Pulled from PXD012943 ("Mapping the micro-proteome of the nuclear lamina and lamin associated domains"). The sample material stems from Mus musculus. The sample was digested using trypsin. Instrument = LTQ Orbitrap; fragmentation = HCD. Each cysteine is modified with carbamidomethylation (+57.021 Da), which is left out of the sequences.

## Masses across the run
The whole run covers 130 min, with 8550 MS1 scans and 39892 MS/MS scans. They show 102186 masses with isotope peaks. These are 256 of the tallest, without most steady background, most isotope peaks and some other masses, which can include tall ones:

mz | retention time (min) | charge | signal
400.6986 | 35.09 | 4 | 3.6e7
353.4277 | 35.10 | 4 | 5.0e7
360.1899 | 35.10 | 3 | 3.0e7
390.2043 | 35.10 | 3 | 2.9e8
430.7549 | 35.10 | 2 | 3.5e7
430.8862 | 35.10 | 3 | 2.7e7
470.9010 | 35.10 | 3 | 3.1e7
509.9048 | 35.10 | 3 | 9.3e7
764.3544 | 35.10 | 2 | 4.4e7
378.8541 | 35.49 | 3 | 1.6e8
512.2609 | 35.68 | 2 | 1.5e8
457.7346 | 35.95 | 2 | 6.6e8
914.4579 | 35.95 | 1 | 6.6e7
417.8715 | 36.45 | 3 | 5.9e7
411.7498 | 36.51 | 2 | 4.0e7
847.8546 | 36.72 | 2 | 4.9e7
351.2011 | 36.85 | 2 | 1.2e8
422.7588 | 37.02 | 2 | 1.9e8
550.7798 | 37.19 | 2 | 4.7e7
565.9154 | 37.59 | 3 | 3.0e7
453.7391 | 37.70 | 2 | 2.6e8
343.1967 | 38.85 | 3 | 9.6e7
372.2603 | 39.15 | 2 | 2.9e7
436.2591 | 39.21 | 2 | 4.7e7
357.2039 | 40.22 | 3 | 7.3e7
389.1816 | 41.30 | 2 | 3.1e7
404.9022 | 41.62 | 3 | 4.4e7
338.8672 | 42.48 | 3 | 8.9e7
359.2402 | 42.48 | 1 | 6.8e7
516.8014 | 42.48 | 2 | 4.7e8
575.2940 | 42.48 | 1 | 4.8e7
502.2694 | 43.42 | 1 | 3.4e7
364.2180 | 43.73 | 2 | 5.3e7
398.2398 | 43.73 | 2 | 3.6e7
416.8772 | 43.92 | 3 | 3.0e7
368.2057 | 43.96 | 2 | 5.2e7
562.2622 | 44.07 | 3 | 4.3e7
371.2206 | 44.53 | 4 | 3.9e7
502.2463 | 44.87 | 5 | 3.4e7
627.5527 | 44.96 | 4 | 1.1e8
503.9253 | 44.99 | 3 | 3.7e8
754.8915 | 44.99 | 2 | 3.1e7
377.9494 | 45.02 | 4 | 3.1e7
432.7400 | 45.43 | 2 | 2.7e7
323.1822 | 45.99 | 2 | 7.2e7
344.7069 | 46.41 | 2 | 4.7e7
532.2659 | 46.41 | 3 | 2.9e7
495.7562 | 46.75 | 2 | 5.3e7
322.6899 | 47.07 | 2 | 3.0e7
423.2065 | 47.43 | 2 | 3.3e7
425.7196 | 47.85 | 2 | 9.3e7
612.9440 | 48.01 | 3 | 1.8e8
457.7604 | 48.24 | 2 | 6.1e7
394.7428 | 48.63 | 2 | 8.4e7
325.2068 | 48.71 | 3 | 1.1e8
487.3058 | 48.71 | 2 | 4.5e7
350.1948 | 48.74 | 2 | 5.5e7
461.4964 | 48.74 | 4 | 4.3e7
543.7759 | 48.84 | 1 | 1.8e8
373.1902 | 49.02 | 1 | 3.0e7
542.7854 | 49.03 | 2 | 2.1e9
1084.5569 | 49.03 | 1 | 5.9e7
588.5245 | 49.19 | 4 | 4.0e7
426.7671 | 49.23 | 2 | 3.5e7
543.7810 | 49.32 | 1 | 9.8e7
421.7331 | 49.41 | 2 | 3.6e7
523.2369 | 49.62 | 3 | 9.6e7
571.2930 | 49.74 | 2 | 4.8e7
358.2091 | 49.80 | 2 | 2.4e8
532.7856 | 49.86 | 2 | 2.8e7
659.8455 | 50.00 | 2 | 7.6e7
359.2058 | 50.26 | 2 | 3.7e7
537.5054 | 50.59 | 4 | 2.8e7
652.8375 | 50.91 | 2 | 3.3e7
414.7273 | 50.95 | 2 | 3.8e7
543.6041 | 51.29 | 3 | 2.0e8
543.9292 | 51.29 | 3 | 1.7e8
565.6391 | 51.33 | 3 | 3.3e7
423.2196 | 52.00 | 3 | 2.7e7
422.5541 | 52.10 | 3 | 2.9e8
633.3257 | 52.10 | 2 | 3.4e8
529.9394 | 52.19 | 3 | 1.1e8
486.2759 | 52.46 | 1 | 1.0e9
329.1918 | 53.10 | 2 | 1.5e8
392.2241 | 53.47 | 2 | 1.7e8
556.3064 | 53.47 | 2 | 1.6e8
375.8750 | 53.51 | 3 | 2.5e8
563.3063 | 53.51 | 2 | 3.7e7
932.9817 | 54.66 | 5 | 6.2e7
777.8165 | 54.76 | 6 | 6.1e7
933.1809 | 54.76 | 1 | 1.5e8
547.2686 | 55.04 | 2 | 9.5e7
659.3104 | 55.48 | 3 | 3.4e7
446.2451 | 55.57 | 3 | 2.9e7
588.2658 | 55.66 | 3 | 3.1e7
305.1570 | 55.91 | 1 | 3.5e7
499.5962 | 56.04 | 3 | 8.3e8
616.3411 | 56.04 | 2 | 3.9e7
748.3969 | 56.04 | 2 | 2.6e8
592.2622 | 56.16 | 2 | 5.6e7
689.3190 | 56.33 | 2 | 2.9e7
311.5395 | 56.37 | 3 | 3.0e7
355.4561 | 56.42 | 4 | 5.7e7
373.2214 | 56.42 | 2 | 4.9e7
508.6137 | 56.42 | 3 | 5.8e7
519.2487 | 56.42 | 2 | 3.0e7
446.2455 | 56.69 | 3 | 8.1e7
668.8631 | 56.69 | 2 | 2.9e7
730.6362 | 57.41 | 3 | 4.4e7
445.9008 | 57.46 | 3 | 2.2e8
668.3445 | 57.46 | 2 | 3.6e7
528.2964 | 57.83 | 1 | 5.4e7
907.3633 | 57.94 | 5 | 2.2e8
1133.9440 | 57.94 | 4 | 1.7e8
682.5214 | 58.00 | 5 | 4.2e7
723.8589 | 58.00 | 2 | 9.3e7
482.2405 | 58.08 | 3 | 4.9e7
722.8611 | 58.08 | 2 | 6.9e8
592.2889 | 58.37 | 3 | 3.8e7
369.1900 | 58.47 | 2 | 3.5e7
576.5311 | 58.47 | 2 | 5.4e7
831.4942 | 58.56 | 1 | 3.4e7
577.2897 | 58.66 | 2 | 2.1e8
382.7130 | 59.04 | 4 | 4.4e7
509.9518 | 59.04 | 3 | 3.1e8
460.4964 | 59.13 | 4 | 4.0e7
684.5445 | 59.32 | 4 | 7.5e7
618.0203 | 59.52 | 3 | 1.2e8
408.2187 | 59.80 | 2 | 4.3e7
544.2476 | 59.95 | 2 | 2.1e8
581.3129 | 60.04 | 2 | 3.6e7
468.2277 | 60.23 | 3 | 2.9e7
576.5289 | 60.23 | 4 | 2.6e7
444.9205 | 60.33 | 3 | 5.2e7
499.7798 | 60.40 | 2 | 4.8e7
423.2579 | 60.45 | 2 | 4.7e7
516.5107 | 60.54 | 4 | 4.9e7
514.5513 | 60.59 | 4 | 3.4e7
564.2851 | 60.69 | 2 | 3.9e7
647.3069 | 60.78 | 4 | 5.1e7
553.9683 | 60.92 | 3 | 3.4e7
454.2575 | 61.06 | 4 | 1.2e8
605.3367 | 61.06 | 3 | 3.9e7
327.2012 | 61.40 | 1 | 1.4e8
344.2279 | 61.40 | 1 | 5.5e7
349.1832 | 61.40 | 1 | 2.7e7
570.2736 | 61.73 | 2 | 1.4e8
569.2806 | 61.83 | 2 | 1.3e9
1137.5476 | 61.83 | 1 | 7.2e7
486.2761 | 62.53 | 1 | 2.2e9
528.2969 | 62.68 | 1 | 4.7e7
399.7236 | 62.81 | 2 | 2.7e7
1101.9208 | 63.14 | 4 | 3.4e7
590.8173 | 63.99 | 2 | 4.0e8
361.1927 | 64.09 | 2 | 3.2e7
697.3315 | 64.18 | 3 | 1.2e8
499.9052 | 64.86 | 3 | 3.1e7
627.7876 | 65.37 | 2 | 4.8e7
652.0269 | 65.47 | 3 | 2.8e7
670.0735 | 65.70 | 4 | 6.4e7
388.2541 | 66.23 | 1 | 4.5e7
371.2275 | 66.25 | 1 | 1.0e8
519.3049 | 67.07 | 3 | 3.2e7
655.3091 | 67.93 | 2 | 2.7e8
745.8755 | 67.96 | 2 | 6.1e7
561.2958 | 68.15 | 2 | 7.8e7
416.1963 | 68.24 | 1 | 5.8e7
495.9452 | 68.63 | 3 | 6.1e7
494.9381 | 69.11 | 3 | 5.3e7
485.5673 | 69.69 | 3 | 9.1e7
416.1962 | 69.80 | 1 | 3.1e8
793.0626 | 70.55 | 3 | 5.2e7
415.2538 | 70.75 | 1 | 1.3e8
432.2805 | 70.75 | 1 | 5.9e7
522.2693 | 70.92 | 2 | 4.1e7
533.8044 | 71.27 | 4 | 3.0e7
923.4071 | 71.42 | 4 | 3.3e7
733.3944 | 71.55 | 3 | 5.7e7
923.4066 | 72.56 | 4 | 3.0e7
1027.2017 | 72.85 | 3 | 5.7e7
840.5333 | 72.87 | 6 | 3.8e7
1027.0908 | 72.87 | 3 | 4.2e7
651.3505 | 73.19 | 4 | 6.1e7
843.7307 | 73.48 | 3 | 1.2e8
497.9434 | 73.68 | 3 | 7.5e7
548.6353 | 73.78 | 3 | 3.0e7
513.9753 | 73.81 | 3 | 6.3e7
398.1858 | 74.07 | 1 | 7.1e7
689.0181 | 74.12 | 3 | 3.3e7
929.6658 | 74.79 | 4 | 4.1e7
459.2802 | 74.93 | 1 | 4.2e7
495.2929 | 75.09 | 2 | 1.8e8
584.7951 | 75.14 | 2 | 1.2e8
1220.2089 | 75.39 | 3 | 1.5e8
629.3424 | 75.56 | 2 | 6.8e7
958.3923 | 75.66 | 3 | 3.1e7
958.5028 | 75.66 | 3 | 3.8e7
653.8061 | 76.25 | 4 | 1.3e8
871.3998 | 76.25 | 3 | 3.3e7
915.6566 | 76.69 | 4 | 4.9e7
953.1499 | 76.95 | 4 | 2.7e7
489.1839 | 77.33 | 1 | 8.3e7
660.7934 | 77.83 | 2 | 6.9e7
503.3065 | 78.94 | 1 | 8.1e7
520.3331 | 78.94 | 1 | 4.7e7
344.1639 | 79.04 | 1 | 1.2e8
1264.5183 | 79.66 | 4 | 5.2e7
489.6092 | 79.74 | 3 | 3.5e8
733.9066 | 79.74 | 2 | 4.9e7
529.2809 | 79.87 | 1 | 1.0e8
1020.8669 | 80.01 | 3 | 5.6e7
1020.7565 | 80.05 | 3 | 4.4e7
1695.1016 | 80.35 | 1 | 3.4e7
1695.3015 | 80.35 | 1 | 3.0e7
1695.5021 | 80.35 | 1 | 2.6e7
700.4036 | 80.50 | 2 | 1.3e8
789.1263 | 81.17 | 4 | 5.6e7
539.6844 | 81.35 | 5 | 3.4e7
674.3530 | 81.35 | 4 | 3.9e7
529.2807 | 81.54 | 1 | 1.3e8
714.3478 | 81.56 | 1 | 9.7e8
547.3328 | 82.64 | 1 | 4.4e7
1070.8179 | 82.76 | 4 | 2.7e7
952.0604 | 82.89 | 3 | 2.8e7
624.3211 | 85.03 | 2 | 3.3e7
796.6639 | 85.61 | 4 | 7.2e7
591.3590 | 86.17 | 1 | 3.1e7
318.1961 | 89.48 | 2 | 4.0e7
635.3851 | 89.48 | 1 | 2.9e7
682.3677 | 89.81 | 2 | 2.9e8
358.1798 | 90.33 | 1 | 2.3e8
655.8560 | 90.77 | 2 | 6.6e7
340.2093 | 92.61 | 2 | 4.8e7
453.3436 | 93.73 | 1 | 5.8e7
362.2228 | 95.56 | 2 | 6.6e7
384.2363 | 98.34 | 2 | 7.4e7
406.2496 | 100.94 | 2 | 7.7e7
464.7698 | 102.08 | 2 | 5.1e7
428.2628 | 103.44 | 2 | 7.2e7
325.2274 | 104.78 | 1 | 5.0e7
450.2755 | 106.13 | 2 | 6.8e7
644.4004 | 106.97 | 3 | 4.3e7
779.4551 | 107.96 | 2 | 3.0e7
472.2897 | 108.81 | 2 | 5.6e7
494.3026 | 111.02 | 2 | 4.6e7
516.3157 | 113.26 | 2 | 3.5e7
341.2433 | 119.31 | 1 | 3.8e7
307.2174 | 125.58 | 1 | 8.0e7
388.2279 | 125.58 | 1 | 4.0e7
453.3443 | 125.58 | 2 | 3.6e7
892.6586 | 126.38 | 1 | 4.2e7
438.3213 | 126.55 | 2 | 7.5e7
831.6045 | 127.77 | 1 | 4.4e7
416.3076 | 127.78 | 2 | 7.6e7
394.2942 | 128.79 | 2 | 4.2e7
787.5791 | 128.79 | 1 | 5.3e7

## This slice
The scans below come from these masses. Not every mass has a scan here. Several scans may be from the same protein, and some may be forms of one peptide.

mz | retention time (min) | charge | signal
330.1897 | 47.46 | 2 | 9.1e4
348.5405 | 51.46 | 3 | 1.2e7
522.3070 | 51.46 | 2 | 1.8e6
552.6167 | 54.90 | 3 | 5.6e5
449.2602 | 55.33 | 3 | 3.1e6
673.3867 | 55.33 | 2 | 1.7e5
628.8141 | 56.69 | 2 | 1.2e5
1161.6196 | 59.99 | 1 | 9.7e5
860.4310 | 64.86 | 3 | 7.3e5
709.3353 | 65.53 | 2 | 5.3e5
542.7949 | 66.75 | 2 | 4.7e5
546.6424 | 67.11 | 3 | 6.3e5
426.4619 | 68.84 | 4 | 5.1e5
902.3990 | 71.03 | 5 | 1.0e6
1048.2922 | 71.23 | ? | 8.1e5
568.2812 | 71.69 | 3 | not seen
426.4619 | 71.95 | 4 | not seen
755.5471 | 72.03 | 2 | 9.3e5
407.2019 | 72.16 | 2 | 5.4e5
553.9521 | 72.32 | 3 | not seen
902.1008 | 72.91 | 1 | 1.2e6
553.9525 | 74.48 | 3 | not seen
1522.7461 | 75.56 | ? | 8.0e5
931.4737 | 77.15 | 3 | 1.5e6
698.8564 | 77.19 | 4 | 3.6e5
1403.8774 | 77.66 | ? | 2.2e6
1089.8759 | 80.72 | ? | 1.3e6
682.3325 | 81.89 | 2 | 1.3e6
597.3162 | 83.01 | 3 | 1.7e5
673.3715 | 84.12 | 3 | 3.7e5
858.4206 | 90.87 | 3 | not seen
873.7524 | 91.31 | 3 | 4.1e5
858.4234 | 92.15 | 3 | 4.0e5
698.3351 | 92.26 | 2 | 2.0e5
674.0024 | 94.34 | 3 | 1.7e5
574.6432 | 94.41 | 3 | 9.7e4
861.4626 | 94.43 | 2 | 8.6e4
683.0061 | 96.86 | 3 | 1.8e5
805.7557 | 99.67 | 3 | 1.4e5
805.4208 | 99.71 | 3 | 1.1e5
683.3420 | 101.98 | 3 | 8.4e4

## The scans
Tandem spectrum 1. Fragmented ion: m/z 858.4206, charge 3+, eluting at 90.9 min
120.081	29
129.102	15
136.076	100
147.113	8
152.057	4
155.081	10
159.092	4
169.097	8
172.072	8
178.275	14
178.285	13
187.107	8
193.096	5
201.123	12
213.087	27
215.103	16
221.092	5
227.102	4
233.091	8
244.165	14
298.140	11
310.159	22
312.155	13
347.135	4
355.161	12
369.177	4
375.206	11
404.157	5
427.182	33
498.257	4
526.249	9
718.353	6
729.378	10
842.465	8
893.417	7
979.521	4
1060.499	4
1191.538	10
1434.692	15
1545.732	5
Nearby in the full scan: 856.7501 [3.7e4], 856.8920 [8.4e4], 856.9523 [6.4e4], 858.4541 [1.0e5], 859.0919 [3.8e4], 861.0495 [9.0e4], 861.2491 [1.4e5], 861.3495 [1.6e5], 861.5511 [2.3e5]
Best match: VDISAPDVDVQGPDWHLK(+226.08)MPK
Estimated confidence: tentative
Other candidates: none in contention
Protein: AHNAK nucleoprotein (Ahnak, E9Q616), if the peptide is right
Fragment assignments: 427.182 int. PDVD, 215.103 b2, 129.102 y1-H2O, 1434.692 y10, 244.165 y2, 312.155 int. PDV, 375.206 y3, 729.378 y4, 526.249 int. PDVDV, 187.107 a2, 842.465 y5, 147.113 y1, 1545.732 y11-NH3, 979.521 y6, 159.092 imm W

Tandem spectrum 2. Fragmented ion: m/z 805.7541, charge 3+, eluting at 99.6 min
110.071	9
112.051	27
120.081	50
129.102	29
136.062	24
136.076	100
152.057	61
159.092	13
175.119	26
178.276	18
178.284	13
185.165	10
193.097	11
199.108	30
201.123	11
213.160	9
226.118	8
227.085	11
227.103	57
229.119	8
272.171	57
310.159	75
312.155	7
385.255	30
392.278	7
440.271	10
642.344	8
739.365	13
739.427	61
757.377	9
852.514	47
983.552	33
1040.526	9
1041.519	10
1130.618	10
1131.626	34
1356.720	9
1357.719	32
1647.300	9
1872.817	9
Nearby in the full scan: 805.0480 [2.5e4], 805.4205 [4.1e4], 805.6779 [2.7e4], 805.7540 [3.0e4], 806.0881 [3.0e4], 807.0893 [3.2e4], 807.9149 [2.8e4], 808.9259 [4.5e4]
Best match: EGVKDIDITSPEFMIK(+226.08)IPR selected as M+1
Estimated confidence: good
Other candidates: none in contention
Protein: AHNAK nucleoprotein (Ahnak, E9Q616)
Fragment assignments: 739.427 y4, 227.103 int. PE, 272.171 y2, 120.081 imm F, 852.514 y5, 1131.626 y7 13C, 983.552 y6, 1357.719 y9 13C, 199.108 b4-NH3^2, 385.255 y3, 175.119 y1, 739.365 b7-H2O, 201.123 int. DI-CO, 1041.519 b10-NH3, 1130.618 y7, 1356.720 y9, 757.377 b7, 1040.526 b10-H2O, 229.119 int. DI, 642.344 b6

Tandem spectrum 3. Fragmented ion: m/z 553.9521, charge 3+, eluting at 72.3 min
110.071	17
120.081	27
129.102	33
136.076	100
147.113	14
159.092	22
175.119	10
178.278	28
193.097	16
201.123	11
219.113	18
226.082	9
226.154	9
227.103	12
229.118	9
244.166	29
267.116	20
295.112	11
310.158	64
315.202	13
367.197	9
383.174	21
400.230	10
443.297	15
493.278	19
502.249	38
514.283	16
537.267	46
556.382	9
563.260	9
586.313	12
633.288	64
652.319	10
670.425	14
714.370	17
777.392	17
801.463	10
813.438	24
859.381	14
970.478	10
Best match: FK(+226.08)MPEMNIKAPK
Estimated confidence: fair
Other candidates: none in contention
Protein: AHNAK nucleoprotein (Ahnak, E9Q616), if the peptide is right
Fragment assignments: 633.288 b3, 502.249 b2, 129.102 y1-H2O, 244.166 y2, 120.081 imm F, 514.283 y9^2, 443.297 y4, 859.381 b5, 147.113 y1, 670.425 y6, 315.202 y3, 801.463 y7, 556.382 y5, 226.154 y2-H2O

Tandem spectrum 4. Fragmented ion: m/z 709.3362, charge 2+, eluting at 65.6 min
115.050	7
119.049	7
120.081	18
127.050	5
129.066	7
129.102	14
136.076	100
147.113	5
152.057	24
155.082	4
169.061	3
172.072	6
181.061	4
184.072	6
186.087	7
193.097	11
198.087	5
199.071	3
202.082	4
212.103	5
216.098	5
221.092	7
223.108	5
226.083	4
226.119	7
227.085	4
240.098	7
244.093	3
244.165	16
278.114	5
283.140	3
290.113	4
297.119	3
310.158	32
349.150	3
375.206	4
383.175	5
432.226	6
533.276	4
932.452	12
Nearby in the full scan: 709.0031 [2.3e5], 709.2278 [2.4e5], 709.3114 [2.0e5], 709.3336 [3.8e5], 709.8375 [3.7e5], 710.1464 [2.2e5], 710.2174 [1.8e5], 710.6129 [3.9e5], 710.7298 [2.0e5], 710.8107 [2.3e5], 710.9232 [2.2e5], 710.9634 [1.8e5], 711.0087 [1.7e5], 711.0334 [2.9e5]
Best match: MK(+226.08)GNLDMSAPK
Estimated confidence: tentative
Other candidates: none in contention
Protein: AHNAK nucleoprotein (Ahnak, E9Q616), if the peptide is right
Fragment assignments: 244.165 y2, 129.102 y1-H2O, 932.452 y9, 147.113 y1, 533.276 y5

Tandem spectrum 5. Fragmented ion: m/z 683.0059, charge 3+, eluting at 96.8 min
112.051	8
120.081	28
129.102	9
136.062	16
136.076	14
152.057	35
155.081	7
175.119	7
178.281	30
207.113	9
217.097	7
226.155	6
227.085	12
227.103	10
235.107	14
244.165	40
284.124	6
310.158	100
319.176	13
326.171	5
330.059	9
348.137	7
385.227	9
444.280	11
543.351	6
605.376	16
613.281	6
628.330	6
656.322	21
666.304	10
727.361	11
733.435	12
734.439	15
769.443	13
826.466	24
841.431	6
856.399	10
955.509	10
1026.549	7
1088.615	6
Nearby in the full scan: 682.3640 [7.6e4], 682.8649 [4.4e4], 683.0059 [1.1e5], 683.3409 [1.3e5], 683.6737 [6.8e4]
Best match: FSMPGFK(+226.08)AEGPEVSLPK
Estimated confidence: good
Other candidates: none in contention
Protein: AHNAK nucleoprotein (Ahnak, E9Q616)
Fragment assignments: 244.165 y2, 120.081 imm F, 826.466 y8, 656.322 int. PGFK(+226.08), 235.107 b2, 769.443 y7, 444.280 y4, 727.361 int. PGFK(+226.08)A, 856.399 int. PGFK(+226.08)AE, 955.509 y9, 129.102 y1-H2O, 207.113 a2, 385.227 y7^2, 217.097 b2-H2O, 348.137 b3-H2O, 1026.549 y10, 284.124 int. EGP, 226.155 y2-H2O, 543.351 y5, 841.431 y14^2, 326.171 int. PEV

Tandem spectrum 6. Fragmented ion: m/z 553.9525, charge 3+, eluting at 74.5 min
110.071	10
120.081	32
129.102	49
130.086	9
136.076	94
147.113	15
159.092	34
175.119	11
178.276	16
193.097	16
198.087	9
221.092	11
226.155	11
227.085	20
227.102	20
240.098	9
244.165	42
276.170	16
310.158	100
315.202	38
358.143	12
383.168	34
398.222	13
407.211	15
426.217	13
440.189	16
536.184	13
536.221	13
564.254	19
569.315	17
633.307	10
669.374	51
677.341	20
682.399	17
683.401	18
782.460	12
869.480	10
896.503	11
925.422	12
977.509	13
Best match: FKMPEMNIK(+226.08)APK
Estimated confidence: good
Other candidates: none in contention
Protein: AHNAK nucleoprotein (Ahnak, E9Q616)
Fragment assignments: 669.374 y4, 129.102 y1-H2O, 244.165 y2, 315.202 y3, 120.081 imm F, 276.170 b2, 147.113 y1, 407.211 b3, 358.143 int. MPE, 782.460 y5, 226.155 y2-H2O, 896.503 y6, 633.307 b5, 130.086 y1-NH3

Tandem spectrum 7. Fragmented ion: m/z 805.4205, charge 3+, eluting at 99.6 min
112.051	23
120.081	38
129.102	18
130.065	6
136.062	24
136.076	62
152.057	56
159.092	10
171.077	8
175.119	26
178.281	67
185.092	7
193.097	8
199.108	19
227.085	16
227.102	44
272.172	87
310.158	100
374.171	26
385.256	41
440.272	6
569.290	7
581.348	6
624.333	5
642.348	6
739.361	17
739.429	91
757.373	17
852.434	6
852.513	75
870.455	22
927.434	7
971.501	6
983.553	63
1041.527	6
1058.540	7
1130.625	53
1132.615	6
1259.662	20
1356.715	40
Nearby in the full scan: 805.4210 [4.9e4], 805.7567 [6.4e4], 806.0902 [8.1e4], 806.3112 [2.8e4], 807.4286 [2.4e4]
Best match: EGVKDIDITSPEFMIK(+226.08)IPR
Estimated confidence: good
Other candidates: none in contention
Protein: AHNAK nucleoprotein (Ahnak, E9Q616)
Fragment assignments: 739.429 y4, 272.172 y2, 852.513 y5, 983.553 y6, 1130.625 y7, 227.102 int. PE, 385.256 y3, 1356.715 y9, 120.081 imm F, 374.171 int. PEF, 175.119 y1, 870.455 b8, 1259.662 y8, 199.108 b4-NH3^2, 739.361 b7-H2O, 757.373 b7, 185.092 int. SP, 1058.540 b10, 569.290 b11-H2O^2, 642.348 b6, 971.501 b9, 581.348 int. IK(+226.08)I, 624.333 b6-H2O

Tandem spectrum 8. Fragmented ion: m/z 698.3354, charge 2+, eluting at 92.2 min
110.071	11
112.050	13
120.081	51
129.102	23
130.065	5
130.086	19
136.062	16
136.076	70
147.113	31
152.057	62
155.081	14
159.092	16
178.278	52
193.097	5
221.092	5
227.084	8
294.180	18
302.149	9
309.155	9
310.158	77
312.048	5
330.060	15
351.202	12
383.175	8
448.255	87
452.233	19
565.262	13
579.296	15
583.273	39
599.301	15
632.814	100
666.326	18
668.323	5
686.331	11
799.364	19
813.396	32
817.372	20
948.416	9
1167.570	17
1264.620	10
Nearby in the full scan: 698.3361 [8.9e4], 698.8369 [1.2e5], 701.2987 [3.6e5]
Best match: MPK(+226.08)FSMPGFK
Estimated confidence: good
Other candidates: none in contention
Protein: AHNAK nucleoprotein (Ahnak, E9Q616)
Fragment assignments: 632.814 y9^2, 448.255 y4, 120.081 imm F, 583.273 b3, 813.396 y7, 147.113 y1, 129.102 y1-H2O, 817.372 b5, 130.086 y1-NH3, 799.364 b5-H2O, 452.233 int. PK(+226.08), 294.180 y2, 666.326 y6, 1167.570 y8, 599.301 int. PK(+226.08)F, 579.296 y5, 155.081 int. PG, 565.262 b3-H2O, 351.202 y3, 686.331 int. PK(+226.08)FS, 1264.620 y9, 302.149 int. PGF, 948.416 b6

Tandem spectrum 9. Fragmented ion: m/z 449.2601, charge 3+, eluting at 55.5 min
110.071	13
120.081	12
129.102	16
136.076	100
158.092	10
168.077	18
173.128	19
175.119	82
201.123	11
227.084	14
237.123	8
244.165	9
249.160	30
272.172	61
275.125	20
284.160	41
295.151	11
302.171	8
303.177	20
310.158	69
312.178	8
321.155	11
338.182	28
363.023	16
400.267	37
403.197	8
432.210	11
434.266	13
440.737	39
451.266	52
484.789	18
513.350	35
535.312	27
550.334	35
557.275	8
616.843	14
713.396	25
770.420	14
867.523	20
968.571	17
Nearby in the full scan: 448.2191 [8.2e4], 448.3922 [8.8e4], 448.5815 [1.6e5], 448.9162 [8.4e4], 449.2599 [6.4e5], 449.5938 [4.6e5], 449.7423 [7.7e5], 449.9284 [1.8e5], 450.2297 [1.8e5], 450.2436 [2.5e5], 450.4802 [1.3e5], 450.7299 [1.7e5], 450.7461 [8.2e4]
Best match: IYTTK(+226.08)IKPR
Estimated confidence: good
Other candidates: none in contention
Protein: AHNAK nucleoprotein (Ahnak, E9Q616)
Fragment assignments: 136.076 imm Y, 175.119 y1, 272.172 y2, 400.267 y3, 513.350 y4, 249.160 a2, 535.312 y7^2, 867.523 y5, 484.789 y6^2, 968.571 y6, 616.843 y8^2, 434.266 y5^2, 158.092 y1-NH3, 557.275 int. TTK(+226.08)

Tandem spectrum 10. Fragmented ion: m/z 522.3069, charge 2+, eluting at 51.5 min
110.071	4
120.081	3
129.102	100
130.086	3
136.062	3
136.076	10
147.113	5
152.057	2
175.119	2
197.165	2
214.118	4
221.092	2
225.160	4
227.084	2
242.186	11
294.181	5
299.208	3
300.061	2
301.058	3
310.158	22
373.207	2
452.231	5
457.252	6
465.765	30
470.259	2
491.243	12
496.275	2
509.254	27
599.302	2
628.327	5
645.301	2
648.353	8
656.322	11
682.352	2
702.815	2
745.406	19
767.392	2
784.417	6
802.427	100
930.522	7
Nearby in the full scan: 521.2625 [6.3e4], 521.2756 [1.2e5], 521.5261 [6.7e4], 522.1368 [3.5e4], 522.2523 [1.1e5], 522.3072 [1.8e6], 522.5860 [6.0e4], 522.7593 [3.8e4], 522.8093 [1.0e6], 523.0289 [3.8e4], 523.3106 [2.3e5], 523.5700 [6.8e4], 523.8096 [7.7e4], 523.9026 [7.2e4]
Best match: LKGPK(+226.08)FK
Estimated confidence: good
Other candidates: none in contention
Protein: AHNAK nucleoprotein (Ahnak, E9Q616)
Fragment assignments: 802.427 y5, 129.102 y1-H2O, 465.765 y6^2, 509.254 int. GPK(+226.08), 745.406 y4, 242.186 b2, 656.322 int. GPK(+226.08)F, 648.353 y3, 930.522 y6, 457.252 y6-NH3^2, 147.113 y1, 452.231 int. PK(+226.08), 294.181 y2, 225.160 b2-NH3, 120.081 imm F, 299.208 b3, 130.086 y1-NH3, 599.302 int. PK(+226.08)F, 373.207 y4^2

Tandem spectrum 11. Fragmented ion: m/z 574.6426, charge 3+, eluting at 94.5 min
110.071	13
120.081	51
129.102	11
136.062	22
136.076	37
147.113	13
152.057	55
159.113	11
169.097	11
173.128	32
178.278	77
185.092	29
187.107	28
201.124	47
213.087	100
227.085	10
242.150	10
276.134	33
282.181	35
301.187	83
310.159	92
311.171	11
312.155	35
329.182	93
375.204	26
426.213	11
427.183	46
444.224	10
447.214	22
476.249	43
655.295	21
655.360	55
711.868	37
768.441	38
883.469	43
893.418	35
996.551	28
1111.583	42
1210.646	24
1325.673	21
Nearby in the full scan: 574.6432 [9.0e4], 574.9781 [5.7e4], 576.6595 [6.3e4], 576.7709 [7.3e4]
Best match: VSLPDVDLDLK(+226.08)GPK
Estimated confidence: good
Other candidates: none in contention
Protein: AHNAK nucleoprotein (Ahnak, E9Q616)
Fragment assignments: 301.187 y3, 655.360 y4, 427.183 int. PDVD, 883.469 y6, 1111.583 y8, 768.441 y5, 711.868 y11^2, 312.155 int. PDV, 282.181 b3-H2O, 187.107 b2, 996.551 y7, 1210.646 y9, 655.295 int. PDVDLD, 1325.673 y10, 147.113 y1, 129.102 y1-H2O, 169.097 b2-H2O, 159.113 a2

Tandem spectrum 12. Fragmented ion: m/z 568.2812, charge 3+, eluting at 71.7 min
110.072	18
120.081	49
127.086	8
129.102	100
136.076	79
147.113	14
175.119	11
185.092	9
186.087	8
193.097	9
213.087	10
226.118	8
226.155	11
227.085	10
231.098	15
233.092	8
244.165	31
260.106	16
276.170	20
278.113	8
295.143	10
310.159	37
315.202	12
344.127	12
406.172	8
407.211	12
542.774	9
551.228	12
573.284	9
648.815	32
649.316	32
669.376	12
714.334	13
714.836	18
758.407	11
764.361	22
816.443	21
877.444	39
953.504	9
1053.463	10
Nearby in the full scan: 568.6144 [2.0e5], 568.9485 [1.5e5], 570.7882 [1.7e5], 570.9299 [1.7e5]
Best match: FKMPDMHFK(+226.08)APK
Estimated confidence: good
Other candidates: none in contention
Protein: AHNAK nucleoprotein (Ahnak, E9Q616)
Fragment assignments: 129.102 y1-H2O, 120.081 imm F, 649.316 y9^2 13C, 648.815 y9^2, 244.165 y2, 816.443 y5, 276.170 b2, 714.836 y10^2 13C, 110.072 imm H, 147.113 y1, 714.334 y10^2, 669.376 y4, 407.211 b3, 315.202 y3, 344.127 int. MPD, 226.155 y2-H2O, 542.774 y7^2, 953.504 y6, 573.284 int. FK(+226.08)A

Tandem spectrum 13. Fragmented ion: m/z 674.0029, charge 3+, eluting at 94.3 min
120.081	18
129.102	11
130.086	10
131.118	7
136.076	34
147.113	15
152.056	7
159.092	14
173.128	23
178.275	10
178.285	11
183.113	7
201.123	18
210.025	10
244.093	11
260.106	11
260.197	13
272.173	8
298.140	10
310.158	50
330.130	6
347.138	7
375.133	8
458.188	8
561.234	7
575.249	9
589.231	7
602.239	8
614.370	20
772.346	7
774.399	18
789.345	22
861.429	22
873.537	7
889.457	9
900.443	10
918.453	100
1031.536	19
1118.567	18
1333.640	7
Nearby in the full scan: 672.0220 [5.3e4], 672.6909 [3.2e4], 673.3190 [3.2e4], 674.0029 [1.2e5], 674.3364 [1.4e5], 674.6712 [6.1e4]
Best match: ISMQDVDLSLGSCK(+226.08)LK
Estimated confidence: good
Other candidates: none in contention
Protein: AHNAK nucleoprotein (Ahnak, E9Q616)
Fragment assignments: 918.453 y6, 173.128 a2, 861.429 y5, 789.345 b7, 614.370 y3, 1031.536 y7, 774.399 y4, 1118.567 y8, 201.123 b2, 147.113 y1, 260.197 y2, 260.106 int. MQ, 129.102 y1-H2O, 244.093 int. QD, 900.443 y6-H2O, 130.086 y1-NH3, 575.249 b5, 375.133 int. MQD, 458.188 int. QDVD, 602.239 int. SCK(+226.08), 347.138 int. SMQ, 183.113 b2-H2O, 330.130 int. DVD

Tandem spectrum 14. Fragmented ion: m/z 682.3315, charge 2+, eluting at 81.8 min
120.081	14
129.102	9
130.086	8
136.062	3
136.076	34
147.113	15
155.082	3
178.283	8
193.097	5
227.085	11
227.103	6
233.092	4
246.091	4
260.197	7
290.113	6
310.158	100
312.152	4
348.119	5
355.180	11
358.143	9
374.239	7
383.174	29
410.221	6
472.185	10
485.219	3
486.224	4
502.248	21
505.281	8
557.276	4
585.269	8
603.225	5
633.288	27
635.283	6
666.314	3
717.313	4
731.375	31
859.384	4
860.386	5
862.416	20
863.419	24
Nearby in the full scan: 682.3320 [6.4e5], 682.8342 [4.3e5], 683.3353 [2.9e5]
Best match: FK(+226.08)MPEMNIK
Estimated confidence: good
Other candidates: none in contention
Protein: AHNAK nucleoprotein (Ahnak, E9Q616)
Fragment assignments: 731.375 y6, 633.288 b3, 502.248 b2, 862.416 y7, 147.113 y1, 120.081 imm F, 472.185 int. PEMN, 129.102 y1-H2O, 358.143 int. MPE, 505.281 y4, 585.269 int. PEMNI, 130.086 y1-NH3, 260.197 y2, 374.239 y3, 859.384 b5, 485.219 b2-NH3

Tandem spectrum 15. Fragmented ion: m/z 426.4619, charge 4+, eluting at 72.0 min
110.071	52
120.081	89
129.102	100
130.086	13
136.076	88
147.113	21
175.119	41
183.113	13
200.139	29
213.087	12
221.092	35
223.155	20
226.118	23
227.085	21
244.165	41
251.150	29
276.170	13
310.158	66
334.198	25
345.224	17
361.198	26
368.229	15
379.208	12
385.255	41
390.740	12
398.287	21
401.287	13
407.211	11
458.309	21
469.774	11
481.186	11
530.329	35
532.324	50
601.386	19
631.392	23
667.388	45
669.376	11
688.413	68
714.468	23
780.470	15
Best match: FKMPDMHFK(+226.08)APK
Estimated confidence: tentative
Other candidates: none in contention
Protein: AHNAK nucleoprotein (Ahnak, E9Q616), if the peptide is right
Fragment assignments: 129.102 y1-H2O, 120.081 imm F, 110.071 imm H, 244.165 y2, 147.113 y1, 130.086 y1-NH3, 276.170 b2, 669.376 y4, 481.186 int. PDMH, 407.211 b3

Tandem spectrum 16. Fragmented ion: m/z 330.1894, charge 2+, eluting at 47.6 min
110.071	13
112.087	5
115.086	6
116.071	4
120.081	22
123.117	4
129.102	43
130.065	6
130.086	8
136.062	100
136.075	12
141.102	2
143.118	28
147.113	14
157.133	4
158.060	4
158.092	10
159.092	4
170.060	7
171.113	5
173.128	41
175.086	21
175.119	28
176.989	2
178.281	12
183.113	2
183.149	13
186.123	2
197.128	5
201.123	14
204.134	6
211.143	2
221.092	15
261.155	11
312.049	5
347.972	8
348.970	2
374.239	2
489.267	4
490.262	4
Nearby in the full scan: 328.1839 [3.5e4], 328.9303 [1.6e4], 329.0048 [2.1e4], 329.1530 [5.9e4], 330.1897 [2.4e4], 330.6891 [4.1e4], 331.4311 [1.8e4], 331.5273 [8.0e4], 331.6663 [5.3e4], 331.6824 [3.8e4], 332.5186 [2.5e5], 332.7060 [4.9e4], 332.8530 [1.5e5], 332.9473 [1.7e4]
Best match: GLDLGGK
Estimated confidence: firm
Other candidates: none in contention
Protein: AHNAK nucleoprotein (Ahnak, E9Q616)
Fragment assignments: 129.102 y1-H2O, 143.118 a2, 147.113 y1, 261.155 y3, 130.086 y1-NH3, 204.134 y2, 171.113 b2, 489.267 y5, 374.239 y4, 186.123 y2-H2O

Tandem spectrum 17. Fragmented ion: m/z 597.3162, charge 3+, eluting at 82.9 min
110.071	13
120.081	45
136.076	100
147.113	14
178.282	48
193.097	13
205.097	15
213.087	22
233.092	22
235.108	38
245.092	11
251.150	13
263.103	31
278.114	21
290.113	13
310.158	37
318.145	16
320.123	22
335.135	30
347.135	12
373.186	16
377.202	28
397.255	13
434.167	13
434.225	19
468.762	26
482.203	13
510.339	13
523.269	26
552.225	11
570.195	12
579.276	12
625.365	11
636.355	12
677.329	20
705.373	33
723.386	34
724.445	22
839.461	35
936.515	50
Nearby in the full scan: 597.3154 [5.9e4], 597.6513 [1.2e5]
Best match: APK(+226.08)ISMPDVDLHLK
Estimated confidence: fair
Other candidates: none in contention
Protein: AHNAK nucleoprotein (Ahnak, E9Q616), if the peptide is right
Fragment assignments: 936.515 y8, 839.461 y7, 723.386 b5, 705.373 b5-H2O, 523.269 b3, 468.762 y8^2, 677.329 int. PDVDLH, 147.113 y1, 110.071 imm H, 510.339 y4, 397.255 y3, 636.355 b4, 625.365 y5

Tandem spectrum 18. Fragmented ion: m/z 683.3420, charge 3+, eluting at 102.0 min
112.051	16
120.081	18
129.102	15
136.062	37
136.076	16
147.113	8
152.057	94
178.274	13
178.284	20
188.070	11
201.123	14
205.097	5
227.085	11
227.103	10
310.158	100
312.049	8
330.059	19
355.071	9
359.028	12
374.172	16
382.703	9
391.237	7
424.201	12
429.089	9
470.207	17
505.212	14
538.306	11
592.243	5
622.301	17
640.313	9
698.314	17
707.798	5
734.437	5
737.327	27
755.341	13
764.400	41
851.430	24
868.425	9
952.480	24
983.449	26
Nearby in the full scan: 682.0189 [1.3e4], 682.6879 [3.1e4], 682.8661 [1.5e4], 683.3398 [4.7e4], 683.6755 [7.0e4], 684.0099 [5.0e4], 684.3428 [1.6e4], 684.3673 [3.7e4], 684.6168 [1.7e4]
Best match: EGVK(+226.08)DIDITSPEFMIK
Estimated confidence: fair
Other candidates: none in contention
Protein: AHNAK nucleoprotein (Ahnak, E9Q616), if the peptide is right
Fragment assignments: 764.400 y6, 737.327 b5-H2O, 983.449 b7, 952.480 y8, 851.430 y7, 120.081 imm F, 622.301 b4-H2O, 698.314 int. K(+226.08)DID, 374.172 int. PEF, 129.102 y1-H2O, 505.212 int. PEFM, 755.341 b5, 538.306 y4, 868.425 b6, 640.313 b4, 382.703 y6^2, 147.113 y1, 391.237 y3

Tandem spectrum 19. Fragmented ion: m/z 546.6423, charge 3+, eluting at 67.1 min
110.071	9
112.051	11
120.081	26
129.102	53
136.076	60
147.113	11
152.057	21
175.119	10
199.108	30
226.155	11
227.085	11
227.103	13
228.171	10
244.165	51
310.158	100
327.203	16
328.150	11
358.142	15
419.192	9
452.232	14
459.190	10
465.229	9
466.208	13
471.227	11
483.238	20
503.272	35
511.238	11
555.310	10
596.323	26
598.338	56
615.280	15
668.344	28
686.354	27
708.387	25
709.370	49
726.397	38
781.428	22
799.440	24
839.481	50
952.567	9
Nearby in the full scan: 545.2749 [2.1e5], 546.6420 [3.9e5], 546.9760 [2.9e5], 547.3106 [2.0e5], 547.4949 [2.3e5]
Best match: VKTPEMIIQK(+226.08)PK
Estimated confidence: good
Other candidates: none in contention
Protein: AHNAK nucleoprotein (Ahnak, E9Q616)
Fragment assignments: 598.338 y3, 129.102 y1-H2O, 244.165 y2, 839.481 y5, 709.370 y4-NH3, 726.397 y4, 668.344 b6-H2O, 686.354 b6, 596.323 int. IQK(+226.08), 708.387 y4-H2O, 799.440 b7, 781.428 b7-H2O, 327.203 int. KTP, 358.142 int. PEM, 471.227 int. PEMI, 147.113 y1, 226.155 y2-H2O, 328.150 int. TPE, 228.171 b2, 555.310 b5, 459.190 int. TPEM, 952.567 y6

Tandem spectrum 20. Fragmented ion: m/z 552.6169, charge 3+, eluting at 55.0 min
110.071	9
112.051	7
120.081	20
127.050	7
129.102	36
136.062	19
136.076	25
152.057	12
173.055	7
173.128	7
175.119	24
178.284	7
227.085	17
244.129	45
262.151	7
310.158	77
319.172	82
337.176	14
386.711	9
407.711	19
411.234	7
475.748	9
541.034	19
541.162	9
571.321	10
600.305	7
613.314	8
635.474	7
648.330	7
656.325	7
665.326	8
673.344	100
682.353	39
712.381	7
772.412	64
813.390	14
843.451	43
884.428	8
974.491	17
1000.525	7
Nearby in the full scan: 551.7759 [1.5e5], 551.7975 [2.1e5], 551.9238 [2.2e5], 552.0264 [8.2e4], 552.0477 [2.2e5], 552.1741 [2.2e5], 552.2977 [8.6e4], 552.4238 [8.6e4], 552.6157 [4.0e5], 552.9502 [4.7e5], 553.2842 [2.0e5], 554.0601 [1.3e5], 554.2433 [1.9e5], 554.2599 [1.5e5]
Best match: GDVKGPQMAVK(+226.08)GSR
Estimated confidence: good
Other candidates: none in contention
Protein: AHNAK nucleoprotein (Ahnak, E9Q616)
Fragment assignments: 673.344 y4, 319.172 y3, 772.412 y5, 244.129 a3, 843.451 y6, 682.353 b7, 175.119 y1, 974.491 y7, 337.176 y4^2, 813.390 b8, 386.711 y5^2, 665.326 b7-NH3, 884.428 b9, 411.234 int. KGPQ, 600.305 y9^2, 262.151 y2, 656.325 int. MAVK(+226.08), 173.055 b2

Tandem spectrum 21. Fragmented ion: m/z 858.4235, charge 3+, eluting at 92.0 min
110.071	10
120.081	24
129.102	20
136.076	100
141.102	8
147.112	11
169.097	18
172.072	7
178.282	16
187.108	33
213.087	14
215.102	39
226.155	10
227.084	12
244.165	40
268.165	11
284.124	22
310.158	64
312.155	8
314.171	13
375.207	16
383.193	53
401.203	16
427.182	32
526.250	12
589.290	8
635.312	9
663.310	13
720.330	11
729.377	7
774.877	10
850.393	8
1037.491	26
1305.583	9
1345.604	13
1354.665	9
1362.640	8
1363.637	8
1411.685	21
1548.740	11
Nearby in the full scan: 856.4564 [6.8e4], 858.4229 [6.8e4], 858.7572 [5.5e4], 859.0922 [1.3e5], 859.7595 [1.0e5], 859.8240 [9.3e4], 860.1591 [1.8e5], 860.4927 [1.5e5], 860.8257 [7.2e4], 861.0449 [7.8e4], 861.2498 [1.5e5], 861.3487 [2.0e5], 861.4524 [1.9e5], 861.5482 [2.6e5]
Best match: VDVSVPDVDVHGPDWNLK(+226.08)MPK
Estimated confidence: good
Other candidates: none in contention
Protein: AHNAK nucleoprotein (Ahnak, E9Q616)
Fragment assignments: 383.193 b4-H2O, 244.165 y2, 215.102 b2, 187.108 a2, 427.182 int. PDVD, 1037.491 y16^2, 1411.685 y10, 129.102 y1-H2O, 401.203 b4, 375.207 y3, 213.087 int. PD, 663.310 int. PDVDVH, 314.171 b3, 526.250 int. PDVDV, 1548.740 y11, 147.112 y1, 226.155 y2-H2O, 774.877 y11^2, 110.071 imm H, 1354.665 y9, 312.155 int. VPD, 729.377 y4

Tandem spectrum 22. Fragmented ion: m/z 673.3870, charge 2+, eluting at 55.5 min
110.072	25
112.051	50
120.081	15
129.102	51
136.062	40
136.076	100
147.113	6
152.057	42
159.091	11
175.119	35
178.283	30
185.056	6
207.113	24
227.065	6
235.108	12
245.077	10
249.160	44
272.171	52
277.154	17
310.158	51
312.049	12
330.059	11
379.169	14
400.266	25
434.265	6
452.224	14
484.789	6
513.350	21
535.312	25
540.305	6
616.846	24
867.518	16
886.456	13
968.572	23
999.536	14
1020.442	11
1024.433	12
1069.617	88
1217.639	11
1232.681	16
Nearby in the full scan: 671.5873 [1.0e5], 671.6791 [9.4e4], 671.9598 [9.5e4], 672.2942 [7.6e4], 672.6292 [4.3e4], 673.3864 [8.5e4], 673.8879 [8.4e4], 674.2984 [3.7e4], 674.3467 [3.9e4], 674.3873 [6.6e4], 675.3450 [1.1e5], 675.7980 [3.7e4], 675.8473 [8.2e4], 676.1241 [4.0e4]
Same neutral mass as scan 9, in a different charge state and at about the same time. The peaks in common include that scan's y3, y4, y5, y5^2, y6, y6^2, y7^2 and y8^2.
Best match: IYTTK(+226.08)IKPR
Estimated confidence: good
Other candidates: none in contention
Protein: AHNAK nucleoprotein (Ahnak, E9Q616)
Fragment assignments: 136.076 imm Y, 1069.617 y7, 272.171 y2, 249.160 a2, 175.119 y1, 400.266 y3, 535.312 y7^2, 616.846 y8^2, 968.572 y6, 513.350 y4, 277.154 b2, 1232.681 y8, 867.518 y5, 434.265 y5^2, 484.789 y6^2

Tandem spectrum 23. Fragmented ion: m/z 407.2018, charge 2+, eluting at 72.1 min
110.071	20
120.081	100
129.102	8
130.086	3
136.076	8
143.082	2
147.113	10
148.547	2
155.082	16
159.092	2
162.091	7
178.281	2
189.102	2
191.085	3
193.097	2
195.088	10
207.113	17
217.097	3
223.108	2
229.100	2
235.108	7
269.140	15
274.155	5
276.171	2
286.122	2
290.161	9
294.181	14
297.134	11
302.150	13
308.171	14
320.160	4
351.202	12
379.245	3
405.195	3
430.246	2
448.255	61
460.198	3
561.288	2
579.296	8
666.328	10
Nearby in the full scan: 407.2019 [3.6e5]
Relative to scan 8, this peptide measures about 582.27 Da lighter. The peaks in common include that scan's y1, y2, y3, y4, y5 and y6. Shifted by that mass: that scan's b5 to 235.108 (b2 here).
Best match: FSMPGFK
Estimated confidence: firm
Other candidates: none in contention
Protein: AHNAK nucleoprotein (Ahnak, E9Q616)
Fragment assignments: 120.081 imm F, 448.255 y4, 207.113 a2, 155.082 int. PG, 294.181 y2, 302.150 int. PGF, 351.202 y3, 666.328 y6, 147.113 y1, 129.102 y1-H2O, 579.296 y5, 235.108 b2, 130.086 y1-NH3, 217.097 b2-H2O, 276.171 y2-H2O, 286.122 int. MPG, 430.246 y4-H2O, 229.100 int. MP

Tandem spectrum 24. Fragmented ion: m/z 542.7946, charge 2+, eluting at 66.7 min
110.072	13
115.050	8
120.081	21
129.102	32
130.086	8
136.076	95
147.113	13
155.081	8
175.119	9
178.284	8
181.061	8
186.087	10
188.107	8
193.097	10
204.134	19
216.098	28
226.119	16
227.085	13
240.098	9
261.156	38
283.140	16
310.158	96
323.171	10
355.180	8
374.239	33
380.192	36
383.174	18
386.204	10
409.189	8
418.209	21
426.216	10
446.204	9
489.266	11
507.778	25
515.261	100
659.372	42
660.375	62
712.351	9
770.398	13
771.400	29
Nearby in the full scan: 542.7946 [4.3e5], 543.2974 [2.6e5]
Against scan 16, the neutral mass is about 425.21 Da heavier. Recurring here: that scan's y1, y2, y3, y4 and y5.
Best match: AK(+226.08)GLDLGGK
Estimated confidence: good
Other candidates: none in contention
Protein: AHNAK nucleoprotein (Ahnak, E9Q616)
Fragment assignments: 659.372 y7, 261.156 y3, 374.239 y4, 129.102 y1-H2O, 204.134 y2, 147.113 y1, 489.266 y5, 426.216 b2, 130.086 y1-NH3, 409.189 b2-NH3

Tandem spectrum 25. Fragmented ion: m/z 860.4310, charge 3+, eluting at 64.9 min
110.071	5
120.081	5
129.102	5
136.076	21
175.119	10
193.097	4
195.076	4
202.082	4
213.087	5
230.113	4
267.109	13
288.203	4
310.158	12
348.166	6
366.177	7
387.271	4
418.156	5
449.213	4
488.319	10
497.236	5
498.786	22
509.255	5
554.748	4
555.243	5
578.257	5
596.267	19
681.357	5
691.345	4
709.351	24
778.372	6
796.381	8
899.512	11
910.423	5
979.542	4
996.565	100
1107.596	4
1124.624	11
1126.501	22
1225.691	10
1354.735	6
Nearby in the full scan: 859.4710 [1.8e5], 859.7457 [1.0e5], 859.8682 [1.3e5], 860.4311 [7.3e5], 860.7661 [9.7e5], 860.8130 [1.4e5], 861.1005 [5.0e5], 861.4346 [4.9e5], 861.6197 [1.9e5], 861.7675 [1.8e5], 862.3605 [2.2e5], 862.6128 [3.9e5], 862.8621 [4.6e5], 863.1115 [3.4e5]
Best match: HEVTEISNTDVETQPGK(+226.08)TVIR
Estimated confidence: good
Other candidates: none in contention
Protein: AHNAK nucleoprotein (Ahnak, E9Q616)
Fragment assignments: 996.565 y7, 709.351 b6, 498.786 y7^2, 1126.501 b10, 596.267 b5, 267.109 b2, 1124.624 y8, 899.512 y6, 175.119 y1, 488.319 y4, 796.381 b7, 366.177 b3, 778.372 b7-H2O, 348.166 b3-H2O, 681.357 a6, 578.257 b5-H2O, 110.071 imm H, 509.255 int. PGK(+226.08), 418.156 int. SNTD, 910.423 b8, 497.236 b9-H2O^2, 555.243 b10-NH3^2, 288.203 y2, 554.748 b10-H2O^2, 1107.596 y8-NH3, 691.345 b6-H2O, 979.542 y7-NH3, 387.271 y3, 202.082 int. SN, 449.213 b4-H2O, 230.113 int. TQ

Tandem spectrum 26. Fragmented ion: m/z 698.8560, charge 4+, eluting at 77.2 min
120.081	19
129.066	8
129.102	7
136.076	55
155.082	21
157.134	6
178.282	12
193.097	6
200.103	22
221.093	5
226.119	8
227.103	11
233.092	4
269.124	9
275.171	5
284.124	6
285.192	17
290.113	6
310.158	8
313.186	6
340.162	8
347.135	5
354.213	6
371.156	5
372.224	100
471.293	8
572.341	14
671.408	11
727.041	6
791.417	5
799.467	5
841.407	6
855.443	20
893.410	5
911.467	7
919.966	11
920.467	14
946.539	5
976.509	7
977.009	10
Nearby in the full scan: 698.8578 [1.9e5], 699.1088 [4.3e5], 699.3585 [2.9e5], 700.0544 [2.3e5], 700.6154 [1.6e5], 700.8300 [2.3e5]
Best match: AGAISASGPELEGAGHSK(+226.08)FQVTVPGAK
Estimated confidence: good
Other candidates: none in contention
Protein: AHNAK nucleoprotein (Ahnak, E9Q616)
Fragment assignments: 372.224 y4, 200.103 b3, 155.082 int. GP, 855.443 y15^2, 120.081 imm F, 285.192 a4, 572.341 y6, 920.467 y16^2 13C, 227.103 int. PE, 671.408 y7, 919.966 y16^2, 977.009 y17^2 13C, 226.119 int. PGA, 129.066 b2, 471.293 y5, 129.102 y1-H2O, 976.509 y17^2, 284.124 int. GPE, 313.186 b4, 354.213 y4-H2O, 841.407 b10, 946.539 y9, 275.171 y3, 791.417 y13^2, 371.156 int. SGPE, 799.467 y8

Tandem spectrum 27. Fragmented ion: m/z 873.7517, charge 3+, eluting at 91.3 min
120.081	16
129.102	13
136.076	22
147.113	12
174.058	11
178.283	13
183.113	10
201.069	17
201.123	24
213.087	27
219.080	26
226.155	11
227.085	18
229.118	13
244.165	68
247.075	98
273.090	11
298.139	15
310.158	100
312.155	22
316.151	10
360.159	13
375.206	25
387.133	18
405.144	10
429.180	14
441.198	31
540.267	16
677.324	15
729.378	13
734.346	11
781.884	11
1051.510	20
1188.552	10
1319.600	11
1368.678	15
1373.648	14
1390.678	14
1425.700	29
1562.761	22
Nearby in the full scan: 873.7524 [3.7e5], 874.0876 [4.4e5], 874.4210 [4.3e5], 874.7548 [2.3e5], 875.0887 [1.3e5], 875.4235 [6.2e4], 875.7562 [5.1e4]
Best match: MDISAPDVEVHGPEWNLK(+226.08)MPK
Estimated confidence: good
Other candidates: none in contention
Protein: AHNAK nucleoprotein (Ahnak, E9Q616)
Fragment assignments: 247.075 b2, 244.165 y2, 441.198 int. PDVE, 1425.700 y10, 213.087 int. PD, 219.080 a2, 375.206 y3, 201.123 int. IS, 312.155 int. PDV, 1562.761 y11, 1051.510 y16^2, 540.267 int. PDVEV, 1368.678 y9, 298.139 int. DIS-H2O, 677.324 int. PDVEVH, 429.180 b4-H2O, 129.102 y1-H2O, 360.159 b3, 229.118 int. DI, 729.378 y4, 147.113 y1, 226.155 y2-H2O, 781.884 y11^2, 183.113 int. IS-H2O, 1188.552 b19^2, 316.151 int. DIS

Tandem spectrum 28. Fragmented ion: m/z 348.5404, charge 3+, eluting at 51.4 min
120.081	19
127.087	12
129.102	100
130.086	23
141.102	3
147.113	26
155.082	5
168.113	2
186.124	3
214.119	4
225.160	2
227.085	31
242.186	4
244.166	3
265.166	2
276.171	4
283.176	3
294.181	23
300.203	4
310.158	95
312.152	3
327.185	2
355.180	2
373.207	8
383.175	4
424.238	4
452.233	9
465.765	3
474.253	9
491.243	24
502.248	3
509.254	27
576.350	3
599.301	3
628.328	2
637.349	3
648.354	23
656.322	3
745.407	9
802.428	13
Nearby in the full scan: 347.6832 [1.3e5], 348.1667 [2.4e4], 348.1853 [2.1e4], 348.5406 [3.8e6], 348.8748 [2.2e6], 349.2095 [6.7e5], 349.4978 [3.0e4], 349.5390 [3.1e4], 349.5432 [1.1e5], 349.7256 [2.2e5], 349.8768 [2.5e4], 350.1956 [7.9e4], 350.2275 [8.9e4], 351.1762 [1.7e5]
Same neutral mass as scan 10, in a different charge state and at about the same time. Shared peaks include scan 10's b2, y1, y2, y3, y4, y4^2, y5 and y6^2.
Best match: LKGPK(+226.08)FK
Estimated confidence: good
Other candidates: none in contention
Protein: AHNAK nucleoprotein (Ahnak, E9Q616)
Fragment assignments: 129.102 y1-H2O, 509.254 int. GPK(+226.08), 147.113 y1, 648.354 y3, 294.181 y2, 130.086 y1-NH3, 120.081 imm F, 802.428 y5, 745.407 y4, 373.207 y4^2, 242.186 b2, 276.171 y2-H2O, 599.301 int. PK(+226.08)F, 656.322 int. GPK(+226.08)F, 637.349 int. KGPK(+226.08), 283.176 int. KGP, 141.102 b3-H2O^2, 465.765 y6^2, 225.160 b2-NH3

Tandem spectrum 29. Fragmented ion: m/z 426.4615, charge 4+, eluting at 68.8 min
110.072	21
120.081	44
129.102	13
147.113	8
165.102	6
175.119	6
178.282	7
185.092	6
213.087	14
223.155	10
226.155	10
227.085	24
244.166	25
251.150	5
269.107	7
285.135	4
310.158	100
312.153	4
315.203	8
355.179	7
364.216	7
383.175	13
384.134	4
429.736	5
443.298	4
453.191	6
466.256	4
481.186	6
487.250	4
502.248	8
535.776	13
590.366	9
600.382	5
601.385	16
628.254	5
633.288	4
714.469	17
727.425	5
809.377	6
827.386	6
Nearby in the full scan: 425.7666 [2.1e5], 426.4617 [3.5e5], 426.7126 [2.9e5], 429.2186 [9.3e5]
The same neutral mass as scan 12, in a different charge state, but 3 min earlier. A modification may sit on another residue here, which would move the fragments between the two sites. Recurring here: scan 12's y1, y2 and y3.
Best match: FK(+226.08)MPDMHFKAPK
Estimated confidence: good
Other candidates: none in contention
Protein: AHNAK nucleoprotein (Ahnak, E9Q616)
Fragment assignments: 120.081 imm F, 244.166 y2, 110.072 imm H, 535.776 y9^2, 129.102 y1-H2O, 226.155 y2-H2O, 590.366 y5, 147.113 y1, 315.203 y3, 502.248 b2, 364.216 y6^2, 481.186 int. PDMH, 429.736 y7^2, 727.425 y6, 628.254 int. PDMHF, 443.298 y4, 384.134 int. DMH, 633.288 b3, 487.250 y8^2

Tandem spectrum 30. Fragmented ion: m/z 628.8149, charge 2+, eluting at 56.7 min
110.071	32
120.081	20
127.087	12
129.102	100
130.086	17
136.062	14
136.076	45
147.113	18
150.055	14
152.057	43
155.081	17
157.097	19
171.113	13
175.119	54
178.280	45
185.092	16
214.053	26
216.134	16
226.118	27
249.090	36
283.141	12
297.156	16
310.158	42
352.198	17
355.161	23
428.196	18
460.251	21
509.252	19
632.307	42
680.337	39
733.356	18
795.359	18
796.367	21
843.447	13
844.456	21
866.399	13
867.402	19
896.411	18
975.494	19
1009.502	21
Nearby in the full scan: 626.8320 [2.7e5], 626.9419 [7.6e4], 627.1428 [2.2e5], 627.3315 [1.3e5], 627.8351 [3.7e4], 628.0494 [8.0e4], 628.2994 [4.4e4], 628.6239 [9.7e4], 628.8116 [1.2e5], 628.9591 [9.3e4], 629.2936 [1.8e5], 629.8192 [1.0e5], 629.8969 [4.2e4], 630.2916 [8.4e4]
Best match: none found

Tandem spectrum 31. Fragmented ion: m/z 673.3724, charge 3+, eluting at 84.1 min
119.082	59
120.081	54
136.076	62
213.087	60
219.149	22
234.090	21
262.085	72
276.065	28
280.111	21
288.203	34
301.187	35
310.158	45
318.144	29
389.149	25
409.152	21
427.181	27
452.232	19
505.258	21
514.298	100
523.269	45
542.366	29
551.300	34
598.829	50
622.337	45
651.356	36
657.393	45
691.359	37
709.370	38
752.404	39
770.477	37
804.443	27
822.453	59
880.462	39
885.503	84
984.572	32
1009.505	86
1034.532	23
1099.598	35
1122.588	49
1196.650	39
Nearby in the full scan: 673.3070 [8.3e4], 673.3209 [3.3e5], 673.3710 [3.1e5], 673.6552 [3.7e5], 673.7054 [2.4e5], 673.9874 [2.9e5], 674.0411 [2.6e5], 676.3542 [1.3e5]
Best match: APK(+226.08)VSLPDVDLDLKGPK
Estimated confidence: speculative
Other candidates: none in contention
Protein: AHNAK nucleoprotein (Ahnak, E9Q616), if the peptide is right
Fragment assignments: 885.503 y8, 213.087 int. PD, 822.453 b6, 598.829 y11^2, 622.337 b4, 523.269 b3, 657.393 y6, 1196.650 y11, 709.370 b5, 691.359 b5-H2O, 770.477 y7, 301.187 y3, 1099.598 y10, 551.300 int. PK(+226.08)V, 984.572 y9, 542.366 y5, 427.181 int. PDVD, 804.443 b6-H2O, 1034.532 b8, 505.258 b3-H2O, 452.232 int. PK(+226.08)

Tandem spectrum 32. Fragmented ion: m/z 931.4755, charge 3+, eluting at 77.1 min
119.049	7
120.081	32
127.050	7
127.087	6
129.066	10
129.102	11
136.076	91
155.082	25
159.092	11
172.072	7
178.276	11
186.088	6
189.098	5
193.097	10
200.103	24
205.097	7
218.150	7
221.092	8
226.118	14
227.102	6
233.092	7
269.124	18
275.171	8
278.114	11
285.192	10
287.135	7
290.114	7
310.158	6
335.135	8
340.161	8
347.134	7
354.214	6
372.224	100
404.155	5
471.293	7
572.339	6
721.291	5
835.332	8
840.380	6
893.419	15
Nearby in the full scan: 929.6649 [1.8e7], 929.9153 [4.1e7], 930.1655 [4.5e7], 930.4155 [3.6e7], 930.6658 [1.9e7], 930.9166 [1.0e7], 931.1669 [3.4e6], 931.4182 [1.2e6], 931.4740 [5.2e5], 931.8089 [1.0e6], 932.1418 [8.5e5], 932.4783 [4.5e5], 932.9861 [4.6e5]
Best match: AGAISASGPELEGAGHSK(+226.08)FQVTVPGAK
Estimated confidence: speculative
Other candidates: none in contention
Protein: AHNAK nucleoprotein (Ahnak, E9Q616), if the peptide is right
Fragment assignments: 372.224 y4, 120.081 imm F, 200.103 b3, 226.118 int. PGA, 129.102 y1-H2O, 129.066 b2, 275.171 y3, 218.150 y2, 471.293 y5, 354.214 y4-H2O, 572.339 y6, 186.088 int. GAG

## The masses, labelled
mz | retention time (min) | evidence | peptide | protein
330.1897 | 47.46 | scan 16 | GLDLGGK | Ahnak
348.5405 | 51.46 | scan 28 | LKGPK(+226.08)FK | Ahnak
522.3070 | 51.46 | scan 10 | LKGPK(+226.08)FK | Ahnak
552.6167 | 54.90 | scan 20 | GDVKGPQMAVK(+226.08)GSR | Ahnak
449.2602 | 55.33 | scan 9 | IYTTK(+226.08)IKPR | Ahnak
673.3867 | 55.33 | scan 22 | IYTTK(+226.08)IKPR | Ahnak
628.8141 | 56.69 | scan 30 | no label | -
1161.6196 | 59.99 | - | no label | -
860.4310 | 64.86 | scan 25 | HEVTEISNTDVETQPGK(+226.08)TVIR | Ahnak
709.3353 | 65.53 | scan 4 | MK(+226.08)GNLDMSAPK (only a guess) | Ahnak, if the peptide is right
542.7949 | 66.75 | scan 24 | AK(+226.08)GLDLGGK | Ahnak
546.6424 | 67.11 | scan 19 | VKTPEMIIQK(+226.08)PK | Ahnak
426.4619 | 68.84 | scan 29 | FK(+226.08)MPDMHFKAPK | Ahnak
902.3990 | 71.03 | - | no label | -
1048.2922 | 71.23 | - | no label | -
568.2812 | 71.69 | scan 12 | FKMPDMHFK(+226.08)APK | Ahnak
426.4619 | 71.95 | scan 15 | FKMPDMHFK(+226.08)APK (only a guess) | Ahnak, if the peptide is right
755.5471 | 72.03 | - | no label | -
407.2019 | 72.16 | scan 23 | FSMPGFK | Ahnak
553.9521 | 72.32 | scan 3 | FK(+226.08)MPEMNIKAPK (uncertain) | Ahnak, if the peptide is right
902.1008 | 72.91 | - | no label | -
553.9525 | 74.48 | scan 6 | FKMPEMNIK(+226.08)APK | Ahnak
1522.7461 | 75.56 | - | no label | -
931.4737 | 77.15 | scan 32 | AGAISASGPELEGAGHSK(+226.08)FQVTVPGAK (only a guess) | Ahnak, if the peptide is right
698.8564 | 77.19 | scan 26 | AGAISASGPELEGAGHSK(+226.08)FQVTVPGAK | Ahnak
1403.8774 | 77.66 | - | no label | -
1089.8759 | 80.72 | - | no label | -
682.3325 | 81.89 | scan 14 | FK(+226.08)MPEMNIK | Ahnak
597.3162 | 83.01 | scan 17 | APK(+226.08)ISMPDVDLHLK (uncertain) | Ahnak, if the peptide is right
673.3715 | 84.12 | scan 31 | APK(+226.08)VSLPDVDLDLKGPK (only a guess) | Ahnak, if the peptide is right
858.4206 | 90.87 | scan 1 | VDISAPDVDVQGPDWHLK(+226.08)MPK (only a guess) | Ahnak, if the peptide is right
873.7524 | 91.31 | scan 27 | MDISAPDVEVHGPEWNLK(+226.08)MPK | Ahnak
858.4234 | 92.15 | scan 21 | VDVSVPDVDVHGPDWNLK(+226.08)MPK | Ahnak
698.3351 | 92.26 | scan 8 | MPK(+226.08)FSMPGFK | Ahnak
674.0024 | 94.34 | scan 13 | ISMQDVDLSLGSCK(+226.08)LK | Ahnak
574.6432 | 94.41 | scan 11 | VSLPDVDLDLK(+226.08)GPK | Ahnak
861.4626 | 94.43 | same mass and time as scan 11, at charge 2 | VSLPDVDLDLK(+226.08)GPK | Ahnak
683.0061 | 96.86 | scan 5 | FSMPGFK(+226.08)AEGPEVSLPK | Ahnak
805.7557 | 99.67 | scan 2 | EGVKDIDITSPEFMIK(+226.08)IPR selected as M+1 | Ahnak
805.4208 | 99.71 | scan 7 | EGVKDIDITSPEFMIK(+226.08)IPR | Ahnak
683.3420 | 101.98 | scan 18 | EGVK(+226.08)DIDITSPEFMIK (uncertain) | Ahnak, if the peptide is right

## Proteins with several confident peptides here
- Scans 2, 5, 6, 7, 8, 9, 10, 11, 12, 13, 14, 16, 19, 20, 21, 22, 23, 24, 25, 26, 27, 28 and 29: 19 peptides of AHNAK nucleoprotein (Ahnak, E9Q616). These scans cover residues 125-133, 169-208, 228-254, 264-272, 494-521, 533-546, 616-636, 979-999, 1049-1055, 1066-1079, 1182-1193, 1258-1277 and 1308-1319 of its 5656 residues. Scans 1, 3, 4, 15, 17, 18, 31 and 32 may belong here too.